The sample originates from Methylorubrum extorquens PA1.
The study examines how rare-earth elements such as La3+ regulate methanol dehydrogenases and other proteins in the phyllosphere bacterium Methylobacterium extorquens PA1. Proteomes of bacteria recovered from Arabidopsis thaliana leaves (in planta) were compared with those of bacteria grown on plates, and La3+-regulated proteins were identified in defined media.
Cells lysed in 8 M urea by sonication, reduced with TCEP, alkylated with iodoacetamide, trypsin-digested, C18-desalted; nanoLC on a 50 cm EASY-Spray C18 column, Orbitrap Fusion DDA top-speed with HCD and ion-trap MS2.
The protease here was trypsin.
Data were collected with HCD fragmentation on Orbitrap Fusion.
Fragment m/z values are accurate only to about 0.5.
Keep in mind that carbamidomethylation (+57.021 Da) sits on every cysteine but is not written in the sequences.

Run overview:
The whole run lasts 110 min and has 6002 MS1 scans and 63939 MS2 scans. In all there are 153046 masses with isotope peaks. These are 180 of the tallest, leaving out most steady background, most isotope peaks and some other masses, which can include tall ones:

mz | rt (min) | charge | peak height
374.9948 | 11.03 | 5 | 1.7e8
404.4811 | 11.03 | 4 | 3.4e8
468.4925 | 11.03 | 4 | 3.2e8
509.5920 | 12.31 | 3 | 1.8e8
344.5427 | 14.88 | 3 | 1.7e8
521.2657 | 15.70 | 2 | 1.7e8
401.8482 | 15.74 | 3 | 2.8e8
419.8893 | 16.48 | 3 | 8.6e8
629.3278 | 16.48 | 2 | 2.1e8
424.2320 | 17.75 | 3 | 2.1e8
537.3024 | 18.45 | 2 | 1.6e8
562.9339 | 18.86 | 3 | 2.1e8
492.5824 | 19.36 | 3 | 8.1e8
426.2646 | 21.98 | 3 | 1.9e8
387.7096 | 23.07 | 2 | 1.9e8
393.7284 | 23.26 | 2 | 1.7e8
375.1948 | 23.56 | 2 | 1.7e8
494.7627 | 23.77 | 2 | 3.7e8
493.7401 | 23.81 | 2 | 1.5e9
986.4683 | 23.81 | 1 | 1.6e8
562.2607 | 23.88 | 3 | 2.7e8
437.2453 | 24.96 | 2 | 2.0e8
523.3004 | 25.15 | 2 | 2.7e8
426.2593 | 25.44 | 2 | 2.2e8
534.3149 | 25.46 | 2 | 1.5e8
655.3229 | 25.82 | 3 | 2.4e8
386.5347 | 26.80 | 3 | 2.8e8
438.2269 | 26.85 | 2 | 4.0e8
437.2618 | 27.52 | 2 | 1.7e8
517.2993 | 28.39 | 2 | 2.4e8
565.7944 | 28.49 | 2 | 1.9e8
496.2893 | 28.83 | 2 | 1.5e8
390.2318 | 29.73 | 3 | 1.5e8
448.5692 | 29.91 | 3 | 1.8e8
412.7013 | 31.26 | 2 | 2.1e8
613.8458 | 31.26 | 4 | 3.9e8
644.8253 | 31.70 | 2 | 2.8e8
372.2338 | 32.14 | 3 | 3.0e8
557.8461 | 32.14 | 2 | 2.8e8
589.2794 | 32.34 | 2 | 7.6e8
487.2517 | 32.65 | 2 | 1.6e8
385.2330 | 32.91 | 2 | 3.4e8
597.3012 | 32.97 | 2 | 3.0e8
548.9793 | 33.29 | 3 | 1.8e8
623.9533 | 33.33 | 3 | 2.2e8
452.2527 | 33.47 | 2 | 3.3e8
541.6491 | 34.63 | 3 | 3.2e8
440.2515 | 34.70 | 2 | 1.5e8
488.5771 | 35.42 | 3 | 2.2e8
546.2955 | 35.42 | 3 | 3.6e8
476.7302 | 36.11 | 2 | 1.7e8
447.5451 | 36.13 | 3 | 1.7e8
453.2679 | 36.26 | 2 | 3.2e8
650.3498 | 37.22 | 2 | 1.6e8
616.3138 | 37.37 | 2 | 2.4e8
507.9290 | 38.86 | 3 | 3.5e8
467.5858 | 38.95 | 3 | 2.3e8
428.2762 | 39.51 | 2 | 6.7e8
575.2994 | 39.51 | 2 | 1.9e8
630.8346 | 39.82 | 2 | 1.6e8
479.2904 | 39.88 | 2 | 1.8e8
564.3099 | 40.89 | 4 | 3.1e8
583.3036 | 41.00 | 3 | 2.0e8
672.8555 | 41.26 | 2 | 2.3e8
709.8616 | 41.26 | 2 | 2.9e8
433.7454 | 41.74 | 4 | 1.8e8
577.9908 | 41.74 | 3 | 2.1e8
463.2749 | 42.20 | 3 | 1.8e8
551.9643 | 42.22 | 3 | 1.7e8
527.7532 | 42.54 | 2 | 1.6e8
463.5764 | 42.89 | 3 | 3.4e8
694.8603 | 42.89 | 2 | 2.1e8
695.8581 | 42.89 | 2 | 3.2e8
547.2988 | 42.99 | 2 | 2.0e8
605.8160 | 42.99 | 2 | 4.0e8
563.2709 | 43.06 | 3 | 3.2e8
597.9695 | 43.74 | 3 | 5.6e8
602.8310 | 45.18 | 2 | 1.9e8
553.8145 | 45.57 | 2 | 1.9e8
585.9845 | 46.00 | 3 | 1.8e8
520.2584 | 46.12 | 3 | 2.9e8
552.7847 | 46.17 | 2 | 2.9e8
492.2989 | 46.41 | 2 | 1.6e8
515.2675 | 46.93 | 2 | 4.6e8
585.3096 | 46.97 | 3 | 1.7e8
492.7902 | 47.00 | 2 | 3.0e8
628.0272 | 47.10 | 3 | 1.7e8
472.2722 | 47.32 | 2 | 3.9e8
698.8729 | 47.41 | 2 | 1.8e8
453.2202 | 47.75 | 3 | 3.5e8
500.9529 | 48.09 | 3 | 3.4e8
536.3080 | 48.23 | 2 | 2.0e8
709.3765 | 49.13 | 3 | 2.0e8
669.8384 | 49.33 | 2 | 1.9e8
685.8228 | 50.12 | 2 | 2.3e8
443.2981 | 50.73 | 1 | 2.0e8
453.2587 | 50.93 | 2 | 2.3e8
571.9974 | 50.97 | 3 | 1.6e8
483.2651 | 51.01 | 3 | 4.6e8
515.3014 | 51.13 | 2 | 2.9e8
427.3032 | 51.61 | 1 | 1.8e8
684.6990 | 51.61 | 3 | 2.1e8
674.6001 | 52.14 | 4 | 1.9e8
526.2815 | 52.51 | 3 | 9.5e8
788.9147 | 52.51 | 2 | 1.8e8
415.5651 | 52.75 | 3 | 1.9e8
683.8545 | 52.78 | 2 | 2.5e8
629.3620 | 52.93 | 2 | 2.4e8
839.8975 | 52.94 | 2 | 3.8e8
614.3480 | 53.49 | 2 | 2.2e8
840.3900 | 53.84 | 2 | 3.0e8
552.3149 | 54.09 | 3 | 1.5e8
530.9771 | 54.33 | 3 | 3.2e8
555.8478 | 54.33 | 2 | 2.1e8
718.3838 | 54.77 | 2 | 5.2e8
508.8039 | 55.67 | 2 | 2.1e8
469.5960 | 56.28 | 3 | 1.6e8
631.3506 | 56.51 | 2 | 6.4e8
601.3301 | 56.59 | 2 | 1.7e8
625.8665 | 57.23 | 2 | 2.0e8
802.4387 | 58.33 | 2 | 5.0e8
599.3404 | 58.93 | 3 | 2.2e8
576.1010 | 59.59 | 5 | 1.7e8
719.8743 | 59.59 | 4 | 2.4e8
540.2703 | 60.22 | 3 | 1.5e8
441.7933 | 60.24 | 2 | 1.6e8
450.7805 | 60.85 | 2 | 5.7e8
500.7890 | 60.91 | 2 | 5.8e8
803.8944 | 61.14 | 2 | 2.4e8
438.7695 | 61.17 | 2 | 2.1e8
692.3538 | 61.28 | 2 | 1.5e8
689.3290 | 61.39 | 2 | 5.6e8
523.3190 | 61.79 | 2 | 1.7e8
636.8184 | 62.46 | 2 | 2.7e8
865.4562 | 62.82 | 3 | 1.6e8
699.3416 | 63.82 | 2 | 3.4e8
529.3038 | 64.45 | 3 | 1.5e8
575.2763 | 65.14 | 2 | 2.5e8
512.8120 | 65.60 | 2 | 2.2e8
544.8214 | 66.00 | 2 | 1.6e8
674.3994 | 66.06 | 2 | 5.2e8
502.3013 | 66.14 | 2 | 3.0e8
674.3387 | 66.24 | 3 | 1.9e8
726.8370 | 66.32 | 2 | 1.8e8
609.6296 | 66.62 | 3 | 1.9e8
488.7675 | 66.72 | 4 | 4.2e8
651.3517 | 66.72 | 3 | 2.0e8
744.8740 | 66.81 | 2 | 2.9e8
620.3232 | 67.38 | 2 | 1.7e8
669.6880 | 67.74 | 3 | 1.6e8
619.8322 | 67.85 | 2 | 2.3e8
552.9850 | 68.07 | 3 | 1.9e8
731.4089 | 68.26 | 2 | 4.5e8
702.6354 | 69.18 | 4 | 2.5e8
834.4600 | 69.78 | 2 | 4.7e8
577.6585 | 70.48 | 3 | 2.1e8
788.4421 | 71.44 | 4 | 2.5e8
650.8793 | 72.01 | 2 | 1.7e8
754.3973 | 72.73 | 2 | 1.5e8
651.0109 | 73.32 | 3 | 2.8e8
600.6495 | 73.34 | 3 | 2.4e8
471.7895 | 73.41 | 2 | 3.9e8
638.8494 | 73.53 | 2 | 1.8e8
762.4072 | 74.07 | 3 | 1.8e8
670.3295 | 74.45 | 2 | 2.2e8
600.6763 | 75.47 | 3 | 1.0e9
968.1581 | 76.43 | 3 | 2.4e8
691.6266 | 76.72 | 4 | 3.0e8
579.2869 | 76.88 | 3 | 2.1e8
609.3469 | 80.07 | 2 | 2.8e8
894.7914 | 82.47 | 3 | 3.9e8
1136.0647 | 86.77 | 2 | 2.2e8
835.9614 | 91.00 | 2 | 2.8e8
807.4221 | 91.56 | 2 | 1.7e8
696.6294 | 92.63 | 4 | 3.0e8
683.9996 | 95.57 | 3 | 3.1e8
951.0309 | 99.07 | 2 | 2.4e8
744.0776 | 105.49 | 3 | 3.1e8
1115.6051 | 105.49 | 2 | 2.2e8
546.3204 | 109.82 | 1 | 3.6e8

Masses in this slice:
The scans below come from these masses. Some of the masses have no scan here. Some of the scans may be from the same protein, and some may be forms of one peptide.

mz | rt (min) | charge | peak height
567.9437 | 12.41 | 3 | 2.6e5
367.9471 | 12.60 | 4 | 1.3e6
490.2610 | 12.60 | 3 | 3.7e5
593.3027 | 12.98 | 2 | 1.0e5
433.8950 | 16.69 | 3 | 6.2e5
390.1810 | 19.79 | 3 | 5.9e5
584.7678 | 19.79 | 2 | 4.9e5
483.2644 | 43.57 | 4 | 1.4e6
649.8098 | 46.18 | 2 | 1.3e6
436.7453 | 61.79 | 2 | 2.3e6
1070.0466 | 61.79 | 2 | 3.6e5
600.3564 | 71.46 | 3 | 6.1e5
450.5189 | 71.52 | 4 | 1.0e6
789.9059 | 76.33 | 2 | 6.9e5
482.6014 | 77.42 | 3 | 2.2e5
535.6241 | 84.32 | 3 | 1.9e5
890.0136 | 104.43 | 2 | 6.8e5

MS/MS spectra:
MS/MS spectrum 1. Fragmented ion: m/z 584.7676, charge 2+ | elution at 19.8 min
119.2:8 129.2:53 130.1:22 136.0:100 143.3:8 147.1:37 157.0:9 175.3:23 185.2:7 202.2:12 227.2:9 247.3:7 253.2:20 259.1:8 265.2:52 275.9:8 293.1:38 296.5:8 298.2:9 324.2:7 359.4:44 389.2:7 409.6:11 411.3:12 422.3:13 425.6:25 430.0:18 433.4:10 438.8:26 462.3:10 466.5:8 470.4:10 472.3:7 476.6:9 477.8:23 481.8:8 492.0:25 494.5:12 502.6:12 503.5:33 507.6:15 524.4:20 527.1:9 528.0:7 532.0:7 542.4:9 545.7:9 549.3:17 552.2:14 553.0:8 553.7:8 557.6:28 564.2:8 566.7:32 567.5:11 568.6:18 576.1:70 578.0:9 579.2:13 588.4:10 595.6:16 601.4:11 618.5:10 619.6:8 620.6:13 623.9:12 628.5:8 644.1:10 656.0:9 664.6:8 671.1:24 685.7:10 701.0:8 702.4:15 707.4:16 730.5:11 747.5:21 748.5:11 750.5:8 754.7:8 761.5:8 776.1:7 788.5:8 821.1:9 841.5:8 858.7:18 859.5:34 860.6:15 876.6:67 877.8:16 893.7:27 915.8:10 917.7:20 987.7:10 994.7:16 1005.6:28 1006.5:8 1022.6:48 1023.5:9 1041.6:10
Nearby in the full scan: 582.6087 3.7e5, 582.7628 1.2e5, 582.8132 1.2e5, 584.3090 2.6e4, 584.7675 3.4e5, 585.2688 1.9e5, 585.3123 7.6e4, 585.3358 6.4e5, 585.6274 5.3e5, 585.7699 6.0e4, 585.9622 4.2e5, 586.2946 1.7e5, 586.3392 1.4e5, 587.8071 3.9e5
Annotated peaks: y1 (147.1), y3 (462.3), y4 (618.5), y5 (747.5), y6 (876.6), y7 (1005.6), y7(2+) (503.5), b2 (293.1), b3 (422.3), b5 (707.4), b6 (893.7), b7 (1022.6), y1-H2O (129.2), a2 (265.2), p-H2O(2+) (576.1), y5 13C (748.5), y6 13C (877.8), y7 13C (1006.5), b7 13C (1023.5)
Candidate peptides:
1. YEEERWEK (prob. 0.99)
Protein: Peptide chain release factor 3 (prfC, A0A1S1P0P6, Methylorubrum extorquens)

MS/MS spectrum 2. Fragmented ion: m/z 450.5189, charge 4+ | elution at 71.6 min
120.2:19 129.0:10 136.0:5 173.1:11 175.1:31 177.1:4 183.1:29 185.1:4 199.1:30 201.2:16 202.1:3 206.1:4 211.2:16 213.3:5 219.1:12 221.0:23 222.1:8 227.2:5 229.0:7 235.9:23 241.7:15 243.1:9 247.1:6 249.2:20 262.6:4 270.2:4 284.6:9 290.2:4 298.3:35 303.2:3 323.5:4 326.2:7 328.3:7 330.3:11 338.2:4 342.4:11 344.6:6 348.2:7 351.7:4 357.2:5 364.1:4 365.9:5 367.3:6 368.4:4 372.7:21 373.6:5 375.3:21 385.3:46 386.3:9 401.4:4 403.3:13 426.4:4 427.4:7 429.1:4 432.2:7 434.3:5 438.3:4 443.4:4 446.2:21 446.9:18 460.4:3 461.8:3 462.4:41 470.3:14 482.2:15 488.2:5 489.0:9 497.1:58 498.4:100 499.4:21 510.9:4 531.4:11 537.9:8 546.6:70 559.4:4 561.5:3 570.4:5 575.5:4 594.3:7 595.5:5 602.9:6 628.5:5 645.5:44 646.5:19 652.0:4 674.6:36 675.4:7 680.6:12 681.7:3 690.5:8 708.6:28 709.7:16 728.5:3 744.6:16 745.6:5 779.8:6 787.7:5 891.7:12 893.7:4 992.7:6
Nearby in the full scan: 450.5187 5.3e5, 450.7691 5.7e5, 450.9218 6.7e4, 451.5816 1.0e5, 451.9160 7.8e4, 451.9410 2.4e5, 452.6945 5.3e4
Annotated peaks: y1 (175.1), y2 (290.2), y3 (403.3), y4 (531.4), y5 (645.5), y6 (744.6), y6(2+) (372.7), y7 (891.7), y8 (992.7), y8(2+) (497.1), y9(2+) (546.6), y10(2+) (602.9), b2 (270.2), b3 (385.3), b4 (498.4), b3-H2O (367.3), a3 (357.2), a4 (470.3), b5(2+) or y7(3+) (298.3), F immonium (120.2), b3 13C (386.3), b4 13C (499.4), y5 13C (646.5), y6 13C (745.6)
Candidate peptides:
1. LRDIPIVTFVNKLDR (prob. 0.99)
Protein: Peptide chain release factor 3 (prfC, A0A1S1P0P6, Methylorubrum extorquens)

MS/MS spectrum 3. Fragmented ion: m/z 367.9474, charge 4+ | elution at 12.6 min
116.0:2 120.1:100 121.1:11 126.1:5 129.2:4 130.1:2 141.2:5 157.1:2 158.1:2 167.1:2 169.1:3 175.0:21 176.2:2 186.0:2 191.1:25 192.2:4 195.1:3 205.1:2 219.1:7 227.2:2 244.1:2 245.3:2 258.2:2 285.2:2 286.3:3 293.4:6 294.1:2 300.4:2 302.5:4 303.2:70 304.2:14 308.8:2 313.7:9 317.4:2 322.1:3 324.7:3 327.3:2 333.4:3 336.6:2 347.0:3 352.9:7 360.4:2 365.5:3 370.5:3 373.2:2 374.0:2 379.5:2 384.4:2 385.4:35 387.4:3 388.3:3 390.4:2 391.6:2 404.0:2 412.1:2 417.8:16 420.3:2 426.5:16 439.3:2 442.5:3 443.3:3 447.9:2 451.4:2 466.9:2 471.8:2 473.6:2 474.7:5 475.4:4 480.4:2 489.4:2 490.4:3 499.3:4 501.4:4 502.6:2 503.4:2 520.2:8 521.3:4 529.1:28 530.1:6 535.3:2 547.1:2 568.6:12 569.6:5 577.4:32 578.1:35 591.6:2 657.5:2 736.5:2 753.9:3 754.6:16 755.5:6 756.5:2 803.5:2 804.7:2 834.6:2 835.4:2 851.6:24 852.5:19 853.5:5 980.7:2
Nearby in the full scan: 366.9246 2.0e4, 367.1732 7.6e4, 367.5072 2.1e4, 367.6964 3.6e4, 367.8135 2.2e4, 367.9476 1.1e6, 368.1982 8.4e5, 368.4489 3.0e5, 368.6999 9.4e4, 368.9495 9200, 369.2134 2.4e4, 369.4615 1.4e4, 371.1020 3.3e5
Annotated peaks: y1 (175.0), y2 (303.2), y8(2+) (480.4), y9(2+) (529.1), y10(2+) (577.4), y10(3+) (385.4), b2 (219.1), b8 (851.6), b8(2+) (426.5), a2 (191.1), y9-NH3(2+) or y9-H2O(2+) (520.2), y10-H2O(2+) or y10-NH3(2+) (568.6), F immonium (120.1)
Candidate peptides:
1. FAPPPRGQEADKR (prob. 0.99)
Protein: Peptide chain release factor 3 (prfC, A0A1S1P0P6, Methylorubrum extorquens)

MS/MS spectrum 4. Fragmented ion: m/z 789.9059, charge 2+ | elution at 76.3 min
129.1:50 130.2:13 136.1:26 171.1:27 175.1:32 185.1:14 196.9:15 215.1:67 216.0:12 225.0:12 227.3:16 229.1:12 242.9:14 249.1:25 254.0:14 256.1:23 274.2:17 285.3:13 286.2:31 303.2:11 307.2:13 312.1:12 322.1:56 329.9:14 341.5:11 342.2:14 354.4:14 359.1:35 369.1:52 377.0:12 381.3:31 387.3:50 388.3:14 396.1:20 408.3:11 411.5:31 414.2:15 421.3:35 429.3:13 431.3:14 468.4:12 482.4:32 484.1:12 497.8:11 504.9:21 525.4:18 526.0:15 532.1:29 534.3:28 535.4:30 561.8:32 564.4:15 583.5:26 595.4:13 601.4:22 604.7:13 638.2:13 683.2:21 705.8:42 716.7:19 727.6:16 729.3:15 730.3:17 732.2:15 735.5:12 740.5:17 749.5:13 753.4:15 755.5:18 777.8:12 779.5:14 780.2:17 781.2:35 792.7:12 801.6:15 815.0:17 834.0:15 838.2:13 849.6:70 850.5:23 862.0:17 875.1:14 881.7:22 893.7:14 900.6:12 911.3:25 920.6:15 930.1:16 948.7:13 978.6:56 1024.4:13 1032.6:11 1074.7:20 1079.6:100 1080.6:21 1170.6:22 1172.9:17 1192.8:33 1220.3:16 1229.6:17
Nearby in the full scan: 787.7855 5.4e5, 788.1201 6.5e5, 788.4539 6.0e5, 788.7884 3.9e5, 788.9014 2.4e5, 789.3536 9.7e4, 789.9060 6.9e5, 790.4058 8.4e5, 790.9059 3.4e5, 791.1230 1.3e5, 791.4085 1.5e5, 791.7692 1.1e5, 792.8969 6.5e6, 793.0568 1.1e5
Annotated peaks: y1 (175.1), y2 (322.1), y3 (421.3), y4 (534.3), y6 (792.7), y7 (849.6), y8 (978.6), y9 (1079.6), y10 (1192.8), b2 (171.1), b3 (286.2), b4 (387.3), b6 (601.4), b7 (730.3), b4-H2O (369.1), b5-H2O (482.4), b6-H2O (583.5), p-H2O(2+) (781.2), b4 13C (388.3), y7 13C (850.5), y9 13C (1080.6)
Candidate peptides:
1. IGDTLTEGEEIVFR (prob. 0.99)
Protein: Peptide chain release factor 3 (prfC, A0A1S1P0P6, Methylorubrum extorquens)

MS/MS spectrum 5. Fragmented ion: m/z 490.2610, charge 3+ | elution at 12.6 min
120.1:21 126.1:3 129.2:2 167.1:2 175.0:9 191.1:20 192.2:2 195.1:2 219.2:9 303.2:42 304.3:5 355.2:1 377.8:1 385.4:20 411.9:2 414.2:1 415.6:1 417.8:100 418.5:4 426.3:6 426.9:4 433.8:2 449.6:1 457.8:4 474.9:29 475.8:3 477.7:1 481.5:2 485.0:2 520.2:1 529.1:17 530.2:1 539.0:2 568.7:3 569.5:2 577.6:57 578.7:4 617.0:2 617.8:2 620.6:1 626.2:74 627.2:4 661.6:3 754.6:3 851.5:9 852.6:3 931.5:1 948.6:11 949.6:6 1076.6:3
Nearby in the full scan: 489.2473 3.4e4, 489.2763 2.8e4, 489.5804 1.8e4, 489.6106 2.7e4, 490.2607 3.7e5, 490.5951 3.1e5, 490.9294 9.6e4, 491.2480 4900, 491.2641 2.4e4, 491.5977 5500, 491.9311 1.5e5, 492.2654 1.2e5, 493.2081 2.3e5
The same neutral mass as scan 3, at another charge and at about the same time. Recurring here: that scan's b2, b8, b8(2+), y1, y2, y9(2+), y10(2+) and y10(3+).
Annotated peaks: y1 (175.0), y2 (303.2), y9(2+) (529.1), y10(2+) (577.6), y10(3+) (385.4), y11(2+) (626.2), y12(2+) (661.6), b2 (219.2), b8 (851.5), b8(2+) (426.3), a2 (191.1), F immonium (120.1), b8 13C (852.6)
Candidate peptides:
1. FAPPPRGQEADKR (prob. 0.99)
Protein: Peptide chain release factor 3 (prfC, A0A1S1P0P6, Methylorubrum extorquens)

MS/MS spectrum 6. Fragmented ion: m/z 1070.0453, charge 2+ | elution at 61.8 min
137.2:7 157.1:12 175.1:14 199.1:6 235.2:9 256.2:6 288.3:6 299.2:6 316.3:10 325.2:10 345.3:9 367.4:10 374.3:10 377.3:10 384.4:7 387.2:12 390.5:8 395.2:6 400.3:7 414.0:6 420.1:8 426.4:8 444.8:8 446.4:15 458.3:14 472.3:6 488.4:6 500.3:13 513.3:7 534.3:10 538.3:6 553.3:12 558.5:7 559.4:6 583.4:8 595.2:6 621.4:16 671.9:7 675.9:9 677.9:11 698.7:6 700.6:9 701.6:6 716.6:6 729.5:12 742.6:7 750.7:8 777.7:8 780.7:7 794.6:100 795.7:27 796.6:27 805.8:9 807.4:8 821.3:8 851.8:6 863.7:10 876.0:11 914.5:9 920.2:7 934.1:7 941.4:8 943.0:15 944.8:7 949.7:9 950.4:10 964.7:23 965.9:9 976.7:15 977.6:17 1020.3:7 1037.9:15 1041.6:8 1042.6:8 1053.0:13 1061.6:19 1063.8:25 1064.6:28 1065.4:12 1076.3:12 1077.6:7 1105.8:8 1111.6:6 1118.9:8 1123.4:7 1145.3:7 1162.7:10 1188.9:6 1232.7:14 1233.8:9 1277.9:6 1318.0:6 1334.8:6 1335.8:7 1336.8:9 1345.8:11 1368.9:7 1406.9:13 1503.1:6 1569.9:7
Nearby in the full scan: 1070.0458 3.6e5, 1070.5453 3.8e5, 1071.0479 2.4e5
Annotated peaks: y1 (175.1), y2 (288.3), y4 (446.4), y5 (583.4), y7 (794.6), y9 (964.7), y10 (1063.8), y11 (1162.7), y12 (1277.9), y13 (1334.8), b3 (256.2), b5 (500.3), b10 (977.6), b13 (1232.7), b14 (1345.8), b6-H2O (553.3), a5 (472.3), a2 or y1-H2O (157.1), y7 13C (795.7), b13 13C (1233.8)
Candidate peptides:
1. AIADEAYAGDVVGIPNHGTLR (prob. 0.99)
Protein: Peptide chain release factor 3 (prfC, A0A1S1P0P6, Methylorubrum extorquens)

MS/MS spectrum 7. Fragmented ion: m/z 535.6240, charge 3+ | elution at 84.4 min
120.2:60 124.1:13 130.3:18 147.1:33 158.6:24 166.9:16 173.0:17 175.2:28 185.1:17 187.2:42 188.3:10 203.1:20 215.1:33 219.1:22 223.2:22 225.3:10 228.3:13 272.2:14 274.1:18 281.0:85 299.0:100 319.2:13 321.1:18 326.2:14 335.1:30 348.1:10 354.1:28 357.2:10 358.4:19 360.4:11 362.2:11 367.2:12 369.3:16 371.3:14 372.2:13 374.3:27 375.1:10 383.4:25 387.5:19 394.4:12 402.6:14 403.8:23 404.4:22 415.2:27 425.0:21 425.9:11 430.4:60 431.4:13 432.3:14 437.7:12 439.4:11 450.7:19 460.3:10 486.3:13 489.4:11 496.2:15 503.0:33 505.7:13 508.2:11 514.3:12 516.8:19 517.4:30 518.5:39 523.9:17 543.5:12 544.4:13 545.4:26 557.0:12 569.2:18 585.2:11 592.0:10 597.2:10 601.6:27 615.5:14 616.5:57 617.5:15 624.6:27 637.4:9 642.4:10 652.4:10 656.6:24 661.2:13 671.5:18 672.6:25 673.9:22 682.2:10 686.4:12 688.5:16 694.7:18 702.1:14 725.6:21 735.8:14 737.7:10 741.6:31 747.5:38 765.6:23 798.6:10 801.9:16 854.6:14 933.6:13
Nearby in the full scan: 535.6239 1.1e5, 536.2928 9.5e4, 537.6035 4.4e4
Annotated peaks: y1 (147.1), y4 (404.4), y5 (517.4), y6 (616.5), y7 (747.5), y10(2+) (503.0), b2 (215.1), b7 (688.5), b14(2+) (694.7), a2 (187.2), b5 or b10-H2O(2+) (486.3), y6 13C (617.5)
Candidate peptides:
1. TLTAVDSAVMVIDAAK (prob. 0.99)
Protein: Peptide chain release factor 3 (prfC, A0A1S1P0P6, Methylorubrum extorquens)

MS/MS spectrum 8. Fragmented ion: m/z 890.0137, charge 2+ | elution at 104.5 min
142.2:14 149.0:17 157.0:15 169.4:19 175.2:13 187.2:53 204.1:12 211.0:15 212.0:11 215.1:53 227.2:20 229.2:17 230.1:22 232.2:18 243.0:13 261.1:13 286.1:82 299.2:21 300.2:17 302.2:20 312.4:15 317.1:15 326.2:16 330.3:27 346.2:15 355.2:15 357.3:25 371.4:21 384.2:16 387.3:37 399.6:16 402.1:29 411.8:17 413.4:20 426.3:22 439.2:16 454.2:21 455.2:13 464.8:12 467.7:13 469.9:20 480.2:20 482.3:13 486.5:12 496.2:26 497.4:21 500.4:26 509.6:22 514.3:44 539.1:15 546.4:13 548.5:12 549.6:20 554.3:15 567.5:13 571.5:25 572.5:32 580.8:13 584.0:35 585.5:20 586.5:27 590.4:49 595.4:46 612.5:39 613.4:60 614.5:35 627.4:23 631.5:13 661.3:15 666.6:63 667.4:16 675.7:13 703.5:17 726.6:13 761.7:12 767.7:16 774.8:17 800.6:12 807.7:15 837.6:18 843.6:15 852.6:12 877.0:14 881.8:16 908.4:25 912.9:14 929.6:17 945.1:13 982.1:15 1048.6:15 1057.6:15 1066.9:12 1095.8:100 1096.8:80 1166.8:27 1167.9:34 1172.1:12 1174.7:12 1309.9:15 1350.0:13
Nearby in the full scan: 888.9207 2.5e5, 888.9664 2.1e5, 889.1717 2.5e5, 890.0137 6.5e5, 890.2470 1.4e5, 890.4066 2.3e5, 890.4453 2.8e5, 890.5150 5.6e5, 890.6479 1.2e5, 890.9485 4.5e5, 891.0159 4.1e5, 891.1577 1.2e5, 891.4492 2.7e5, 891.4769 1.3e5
Annotated peaks: y1 (175.2), y2 (232.2), y4 (402.1), y6 (612.5), y10 (1095.8), y10(2+) (548.5), y11 (1166.8), y11(2+) (584.0), b2 (215.1), b3 (286.1), b5 (514.3), b6 (613.4), b11 (1167.9), y4-H2O (384.2), b5-H2O (496.2), b6-H2O (595.4), b7-H2O (666.6), a2 (187.2), a4 (371.4), a6 (585.5), b7-H2O 13C (667.4), y10 13C (1096.8)
Candidate peptides:
1. TLALDVAPVTWPIGLGR (prob. 0.99)
Protein: Peptide chain release factor 3 (prfC, A0A1S1P0P6, Methylorubrum extorquens)

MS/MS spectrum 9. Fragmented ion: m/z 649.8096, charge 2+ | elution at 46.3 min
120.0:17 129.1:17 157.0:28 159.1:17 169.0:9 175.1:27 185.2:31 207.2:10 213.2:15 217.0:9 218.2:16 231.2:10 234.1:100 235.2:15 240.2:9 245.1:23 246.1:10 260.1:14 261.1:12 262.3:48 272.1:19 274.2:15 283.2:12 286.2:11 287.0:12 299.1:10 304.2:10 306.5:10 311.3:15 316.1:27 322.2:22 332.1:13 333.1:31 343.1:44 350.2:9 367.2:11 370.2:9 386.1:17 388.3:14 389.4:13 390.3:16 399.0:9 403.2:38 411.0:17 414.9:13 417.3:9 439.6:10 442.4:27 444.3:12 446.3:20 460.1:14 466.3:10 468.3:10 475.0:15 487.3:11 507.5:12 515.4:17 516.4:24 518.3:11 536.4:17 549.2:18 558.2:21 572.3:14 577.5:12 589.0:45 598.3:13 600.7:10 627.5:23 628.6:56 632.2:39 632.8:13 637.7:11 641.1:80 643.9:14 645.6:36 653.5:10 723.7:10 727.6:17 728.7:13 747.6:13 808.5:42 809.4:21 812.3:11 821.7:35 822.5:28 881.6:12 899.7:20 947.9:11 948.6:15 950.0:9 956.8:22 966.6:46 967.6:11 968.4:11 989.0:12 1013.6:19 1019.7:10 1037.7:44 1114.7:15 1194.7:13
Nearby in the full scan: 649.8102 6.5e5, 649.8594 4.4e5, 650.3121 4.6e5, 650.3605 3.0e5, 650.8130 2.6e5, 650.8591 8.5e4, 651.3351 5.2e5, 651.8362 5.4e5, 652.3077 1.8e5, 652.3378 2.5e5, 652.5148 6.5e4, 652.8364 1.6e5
Annotated peaks: y1 (175.1), y4 (403.2), y5 (516.4), y6 (645.6), y7 (808.5), y9 (966.6), y10 (1037.7), b2 (262.3), b3 (333.1), b4 (390.3), b2-NH3 (245.1), b3-NH3 (316.1), a2 (234.1), p-H2O(2+) (641.1), F immonium (120.0), y7 13C (809.4), y9 13C (967.6)
Candidate peptides:
1. NFAGTYELGGNR (prob. 0.99)
Protein: Peptide chain release factor 3 (prfC, A0A1S1P0P6, Methylorubrum extorquens)

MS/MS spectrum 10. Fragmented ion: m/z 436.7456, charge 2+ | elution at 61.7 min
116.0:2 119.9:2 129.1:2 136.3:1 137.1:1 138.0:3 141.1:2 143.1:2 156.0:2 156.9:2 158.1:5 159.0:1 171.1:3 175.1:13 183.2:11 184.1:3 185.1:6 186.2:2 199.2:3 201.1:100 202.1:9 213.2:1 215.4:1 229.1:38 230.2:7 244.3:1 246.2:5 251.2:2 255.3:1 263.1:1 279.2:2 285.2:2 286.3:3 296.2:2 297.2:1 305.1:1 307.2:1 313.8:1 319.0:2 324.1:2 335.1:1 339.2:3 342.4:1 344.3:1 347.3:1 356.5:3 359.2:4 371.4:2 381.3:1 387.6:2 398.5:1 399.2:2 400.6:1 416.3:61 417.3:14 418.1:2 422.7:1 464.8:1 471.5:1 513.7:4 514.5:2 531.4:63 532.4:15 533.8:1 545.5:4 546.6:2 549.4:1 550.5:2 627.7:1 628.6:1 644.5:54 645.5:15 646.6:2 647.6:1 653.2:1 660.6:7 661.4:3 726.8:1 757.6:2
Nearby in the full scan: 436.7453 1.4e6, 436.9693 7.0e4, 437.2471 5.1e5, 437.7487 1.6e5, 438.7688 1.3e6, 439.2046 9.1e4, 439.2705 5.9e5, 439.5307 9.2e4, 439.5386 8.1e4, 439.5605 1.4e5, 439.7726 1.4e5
Annotated peaks: y1 (175.1), y2 (246.2), y3 (359.2), y4 (416.3), y5 (531.4), y6 (644.5), b2 (229.1), y1-NH3 (158.1), a2 (201.1), y4 13C (417.3), y5 13C (532.4), y6 13C (645.5)
Candidate peptides:
1. DLIDGLAR (prob. 0.99)
Protein: Peptide chain release factor 3 (prfC, A0A1S1P0P6, Methylorubrum extorquens)

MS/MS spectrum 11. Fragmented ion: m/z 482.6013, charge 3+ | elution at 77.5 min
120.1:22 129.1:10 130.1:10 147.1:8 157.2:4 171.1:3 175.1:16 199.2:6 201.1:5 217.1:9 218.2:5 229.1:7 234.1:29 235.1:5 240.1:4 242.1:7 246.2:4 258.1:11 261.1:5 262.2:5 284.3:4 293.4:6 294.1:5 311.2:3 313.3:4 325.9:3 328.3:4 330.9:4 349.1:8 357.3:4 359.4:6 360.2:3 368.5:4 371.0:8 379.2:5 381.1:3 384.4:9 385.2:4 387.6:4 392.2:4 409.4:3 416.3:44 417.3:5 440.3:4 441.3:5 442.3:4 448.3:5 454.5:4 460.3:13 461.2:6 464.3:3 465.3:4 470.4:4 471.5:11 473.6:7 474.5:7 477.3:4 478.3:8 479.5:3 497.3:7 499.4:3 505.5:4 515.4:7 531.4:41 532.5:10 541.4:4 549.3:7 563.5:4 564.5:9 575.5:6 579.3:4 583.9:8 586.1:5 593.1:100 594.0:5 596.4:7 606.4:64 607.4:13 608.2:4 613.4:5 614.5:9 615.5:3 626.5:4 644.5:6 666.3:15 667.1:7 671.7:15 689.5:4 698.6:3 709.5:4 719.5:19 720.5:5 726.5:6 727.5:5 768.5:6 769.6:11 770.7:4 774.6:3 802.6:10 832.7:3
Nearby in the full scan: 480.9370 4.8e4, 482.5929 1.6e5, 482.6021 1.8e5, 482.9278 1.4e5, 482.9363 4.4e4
Against scan 10, this peptide measures about 573.31 Da heavier. Recurring here: that scan's y1, y2, y3, y4, y5 and y6. Shifted by that mass: that scan's b2 to 802.6 (b7 here).
Annotated peaks: y1 (175.1), y2 (246.2), y3 (359.4), y4 (416.3), y5 (531.4), y6 (644.5), y10(2+) (564.5), y11(2+) (593.1), y12(2+) (666.3), b6 (689.5), b7 (802.6), a2 (234.1), F immonium (120.1), y4 13C (417.3), y5 13C (532.5)
Candidate peptides:
1. NFGVRDLIDGLAR (prob. 0.98)
Protein: Peptide chain release factor 3 (prfC, A0A1S1P0P6, Methylorubrum extorquens)

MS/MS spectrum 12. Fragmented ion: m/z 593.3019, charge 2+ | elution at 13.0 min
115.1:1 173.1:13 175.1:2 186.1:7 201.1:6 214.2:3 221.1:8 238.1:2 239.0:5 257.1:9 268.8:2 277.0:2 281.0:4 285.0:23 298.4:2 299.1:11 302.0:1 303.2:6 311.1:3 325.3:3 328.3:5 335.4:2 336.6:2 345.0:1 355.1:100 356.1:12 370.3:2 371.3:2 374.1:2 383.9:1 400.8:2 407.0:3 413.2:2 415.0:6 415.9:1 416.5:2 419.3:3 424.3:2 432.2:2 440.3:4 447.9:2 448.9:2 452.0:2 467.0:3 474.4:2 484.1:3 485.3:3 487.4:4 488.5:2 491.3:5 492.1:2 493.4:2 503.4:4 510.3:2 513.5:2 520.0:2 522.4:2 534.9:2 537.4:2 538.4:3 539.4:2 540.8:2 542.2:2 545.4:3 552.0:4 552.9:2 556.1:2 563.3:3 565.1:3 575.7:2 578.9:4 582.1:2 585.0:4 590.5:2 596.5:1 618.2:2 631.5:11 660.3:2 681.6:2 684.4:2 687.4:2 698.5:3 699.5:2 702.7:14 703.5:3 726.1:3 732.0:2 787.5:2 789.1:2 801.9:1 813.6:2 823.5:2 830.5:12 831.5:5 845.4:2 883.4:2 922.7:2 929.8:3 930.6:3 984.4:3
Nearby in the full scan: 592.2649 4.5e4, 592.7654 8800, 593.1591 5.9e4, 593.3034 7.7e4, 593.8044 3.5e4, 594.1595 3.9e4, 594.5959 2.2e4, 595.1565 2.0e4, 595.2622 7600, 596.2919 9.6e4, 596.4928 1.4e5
Annotated peaks: y2 (303.2), y4 (503.4), y5 (631.5), y7 (830.5), b3 (257.1), y6-H2O (684.4), b6-H2O (537.4), b6-NH3 (538.4), a4 (328.3), y7 13C (831.5)
Candidate peptides:
1. AANVQAQAEQR (prob. 0.99)
Protein: Uncharacterized protein (KEC54_26295, A0AAX3WPU4, Methylorubrum extorquens)

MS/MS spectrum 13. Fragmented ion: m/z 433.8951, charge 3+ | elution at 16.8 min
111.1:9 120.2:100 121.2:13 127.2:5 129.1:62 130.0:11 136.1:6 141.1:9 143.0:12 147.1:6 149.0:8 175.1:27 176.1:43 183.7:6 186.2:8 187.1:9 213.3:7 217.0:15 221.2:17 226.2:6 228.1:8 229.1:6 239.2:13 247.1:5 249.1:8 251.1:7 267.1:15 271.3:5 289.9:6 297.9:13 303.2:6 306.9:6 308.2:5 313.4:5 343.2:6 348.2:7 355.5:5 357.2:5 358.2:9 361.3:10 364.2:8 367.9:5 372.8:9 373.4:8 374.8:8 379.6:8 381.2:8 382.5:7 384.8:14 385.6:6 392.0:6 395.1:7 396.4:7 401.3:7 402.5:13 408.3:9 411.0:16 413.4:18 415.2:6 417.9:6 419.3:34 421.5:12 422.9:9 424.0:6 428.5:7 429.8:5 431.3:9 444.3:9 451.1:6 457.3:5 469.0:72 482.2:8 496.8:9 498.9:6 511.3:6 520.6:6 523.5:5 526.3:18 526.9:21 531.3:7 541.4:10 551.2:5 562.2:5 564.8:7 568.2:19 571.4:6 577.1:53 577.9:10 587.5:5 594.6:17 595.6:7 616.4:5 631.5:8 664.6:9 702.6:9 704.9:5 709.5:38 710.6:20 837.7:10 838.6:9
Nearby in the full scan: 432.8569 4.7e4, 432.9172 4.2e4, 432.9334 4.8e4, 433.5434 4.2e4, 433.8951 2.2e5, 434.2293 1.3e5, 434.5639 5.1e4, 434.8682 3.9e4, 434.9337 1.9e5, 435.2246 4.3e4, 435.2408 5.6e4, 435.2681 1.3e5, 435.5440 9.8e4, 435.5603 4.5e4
Annotated peaks: y1 (175.1), y2 (303.2), y3 (431.3), y4 (594.6), y4(2+) (297.9), y5 (709.5), y5(2+) (355.5), y6 (837.7), y6(2+) (419.3), y7(2+) (469.0), y8(2+) (526.3), y9(2+) (577.1), b2 (249.1), b3 (364.2), y3-H2O (413.4), a2 (221.2), F immonium (120.2), y4 13C (595.6), y5 13C (710.6)
Candidate peptides:
1. FTDVKDYQKR (prob. 0.99)
Protein: Peptide chain release factor 3 (prfC, A0A1S1P0P6, Methylorubrum extorquens)

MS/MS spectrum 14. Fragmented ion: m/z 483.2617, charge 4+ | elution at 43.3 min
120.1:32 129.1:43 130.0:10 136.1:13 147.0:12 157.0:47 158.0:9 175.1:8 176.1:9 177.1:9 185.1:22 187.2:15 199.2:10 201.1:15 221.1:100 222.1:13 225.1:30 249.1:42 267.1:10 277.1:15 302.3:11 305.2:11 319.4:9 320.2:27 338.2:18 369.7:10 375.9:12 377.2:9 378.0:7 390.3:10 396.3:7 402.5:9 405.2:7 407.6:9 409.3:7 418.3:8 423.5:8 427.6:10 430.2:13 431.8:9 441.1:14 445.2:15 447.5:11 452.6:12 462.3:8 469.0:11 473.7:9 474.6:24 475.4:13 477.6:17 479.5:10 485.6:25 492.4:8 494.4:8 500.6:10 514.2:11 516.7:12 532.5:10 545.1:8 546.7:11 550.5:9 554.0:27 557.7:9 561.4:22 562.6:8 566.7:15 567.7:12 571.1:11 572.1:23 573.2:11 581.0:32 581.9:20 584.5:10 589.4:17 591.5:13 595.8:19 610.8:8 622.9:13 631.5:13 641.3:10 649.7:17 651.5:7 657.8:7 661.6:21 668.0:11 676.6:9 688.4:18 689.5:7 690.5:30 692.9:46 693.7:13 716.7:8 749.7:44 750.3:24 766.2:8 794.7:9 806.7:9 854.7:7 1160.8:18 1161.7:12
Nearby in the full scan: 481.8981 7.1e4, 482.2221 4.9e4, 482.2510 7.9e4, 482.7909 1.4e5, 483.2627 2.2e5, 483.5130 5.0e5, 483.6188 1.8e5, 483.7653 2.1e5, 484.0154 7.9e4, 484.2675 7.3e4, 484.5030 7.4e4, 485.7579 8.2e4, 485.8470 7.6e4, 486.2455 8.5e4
Annotated peaks: y1 (147.0), y3 (377.2), y5 (591.5), y10(2+) (532.5), y11 (1160.8), y11(2+) (581.0), y12(2+) (649.7), y13(2+) (692.9), y13(3+) (462.3), y14(2+) (749.7), b2 (249.1), b3 (320.2), y1-H2O (129.1), b3-H2O (302.3), a2 (221.1), a4 (405.2), F immonium (120.1), y11 13C (1161.7)
Candidate peptides:
1. TFAIISHPDAGKTTLTEK (prob. 0.99)
Protein: Peptide chain release factor 3 (prfC, A0A1S1P0P6, Methylorubrum extorquens)

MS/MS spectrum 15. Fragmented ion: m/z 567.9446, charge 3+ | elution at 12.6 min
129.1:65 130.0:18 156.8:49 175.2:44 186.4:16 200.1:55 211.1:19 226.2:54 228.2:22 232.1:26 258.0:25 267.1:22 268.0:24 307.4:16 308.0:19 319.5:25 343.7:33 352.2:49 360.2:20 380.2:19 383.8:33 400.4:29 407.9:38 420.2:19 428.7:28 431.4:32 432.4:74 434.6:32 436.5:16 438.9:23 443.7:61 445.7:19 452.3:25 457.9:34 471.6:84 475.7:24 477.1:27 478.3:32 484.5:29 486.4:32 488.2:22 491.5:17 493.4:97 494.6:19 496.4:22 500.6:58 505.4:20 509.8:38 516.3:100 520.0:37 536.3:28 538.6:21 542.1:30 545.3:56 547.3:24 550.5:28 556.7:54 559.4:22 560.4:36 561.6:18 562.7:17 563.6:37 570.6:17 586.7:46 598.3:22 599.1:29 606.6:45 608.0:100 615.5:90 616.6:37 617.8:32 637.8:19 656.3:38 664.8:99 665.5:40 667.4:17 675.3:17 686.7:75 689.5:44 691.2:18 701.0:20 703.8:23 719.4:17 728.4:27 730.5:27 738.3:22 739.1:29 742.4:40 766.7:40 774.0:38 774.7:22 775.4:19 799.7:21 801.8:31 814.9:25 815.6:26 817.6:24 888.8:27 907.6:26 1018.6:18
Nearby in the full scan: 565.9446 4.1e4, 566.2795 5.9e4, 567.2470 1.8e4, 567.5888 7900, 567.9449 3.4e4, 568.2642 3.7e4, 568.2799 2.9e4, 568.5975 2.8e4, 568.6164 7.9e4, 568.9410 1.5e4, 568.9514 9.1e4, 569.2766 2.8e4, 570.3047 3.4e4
Annotated peaks: y1 (175.2), y3 (432.4), y4 (560.4), y5 (689.5), y6 (817.6), b4 (486.4), b5 (615.5), b7(2+) (407.9), b8(2+) (443.7), b5 13C (616.6)
Candidate peptides:
1. TREVEAQAQEQEQR (prob. 0.99)
Protein: Uncharacterized protein (KEC54_26295, A0AAX3WPU4, Methylorubrum extorquens)

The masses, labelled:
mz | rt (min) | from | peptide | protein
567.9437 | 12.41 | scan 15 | TREVEAQAQEQEQR | Uncharacterized protein (A0AAX3WPU4)
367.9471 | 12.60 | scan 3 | FAPPPRGQEADKR | prfC
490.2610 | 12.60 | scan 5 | FAPPPRGQEADKR | prfC
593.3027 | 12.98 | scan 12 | AANVQAQAEQR | Uncharacterized protein (A0AAX3WPU4)
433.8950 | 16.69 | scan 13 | FTDVKDYQKR | prfC
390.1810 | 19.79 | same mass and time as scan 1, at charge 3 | YEEERWEK | prfC
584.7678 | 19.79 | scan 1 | YEEERWEK | prfC
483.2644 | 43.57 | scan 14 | TFAIISHPDAGKTTLTEK | prfC
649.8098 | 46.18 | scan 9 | NFAGTYELGGNR | prfC
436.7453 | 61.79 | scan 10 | DLIDGLAR | prfC
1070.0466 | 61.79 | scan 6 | AIADEAYAGDVVGIPNHGTLR | prfC
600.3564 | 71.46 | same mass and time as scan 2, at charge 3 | LRDIPIVTFVNKLDR | prfC
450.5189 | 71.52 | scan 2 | LRDIPIVTFVNKLDR | prfC
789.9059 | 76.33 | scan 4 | IGDTLTEGEEIVFR | prfC
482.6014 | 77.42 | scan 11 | NFGVRDLIDGLAR | prfC
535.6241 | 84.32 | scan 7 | TLTAVDSAVMVIDAAK | prfC
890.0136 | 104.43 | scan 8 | TLALDVAPVTWPIGLGR | prfC

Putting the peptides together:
- Scans 1, 2, 3, 4, 5, 6, 7, 8, 9, 10, 11, 13 and 14: 12 peptides of Peptide chain release factor 3 (prfC, A0A1S1P0P6, Methylorubrum extorquens). These scans cover residues 22-39, 109-124, 139-153, 168-196, 267-292, 359-393, 518-525 and 528-537 of its 539 residues.
- Scans 12 and 15: 2 peptides of Uncharacterized protein (KEC54_26295, A0AAX3WPU4, Methylorubrum extorquens). These scans cover residues 79-92 and 118-128 of its 172 residues.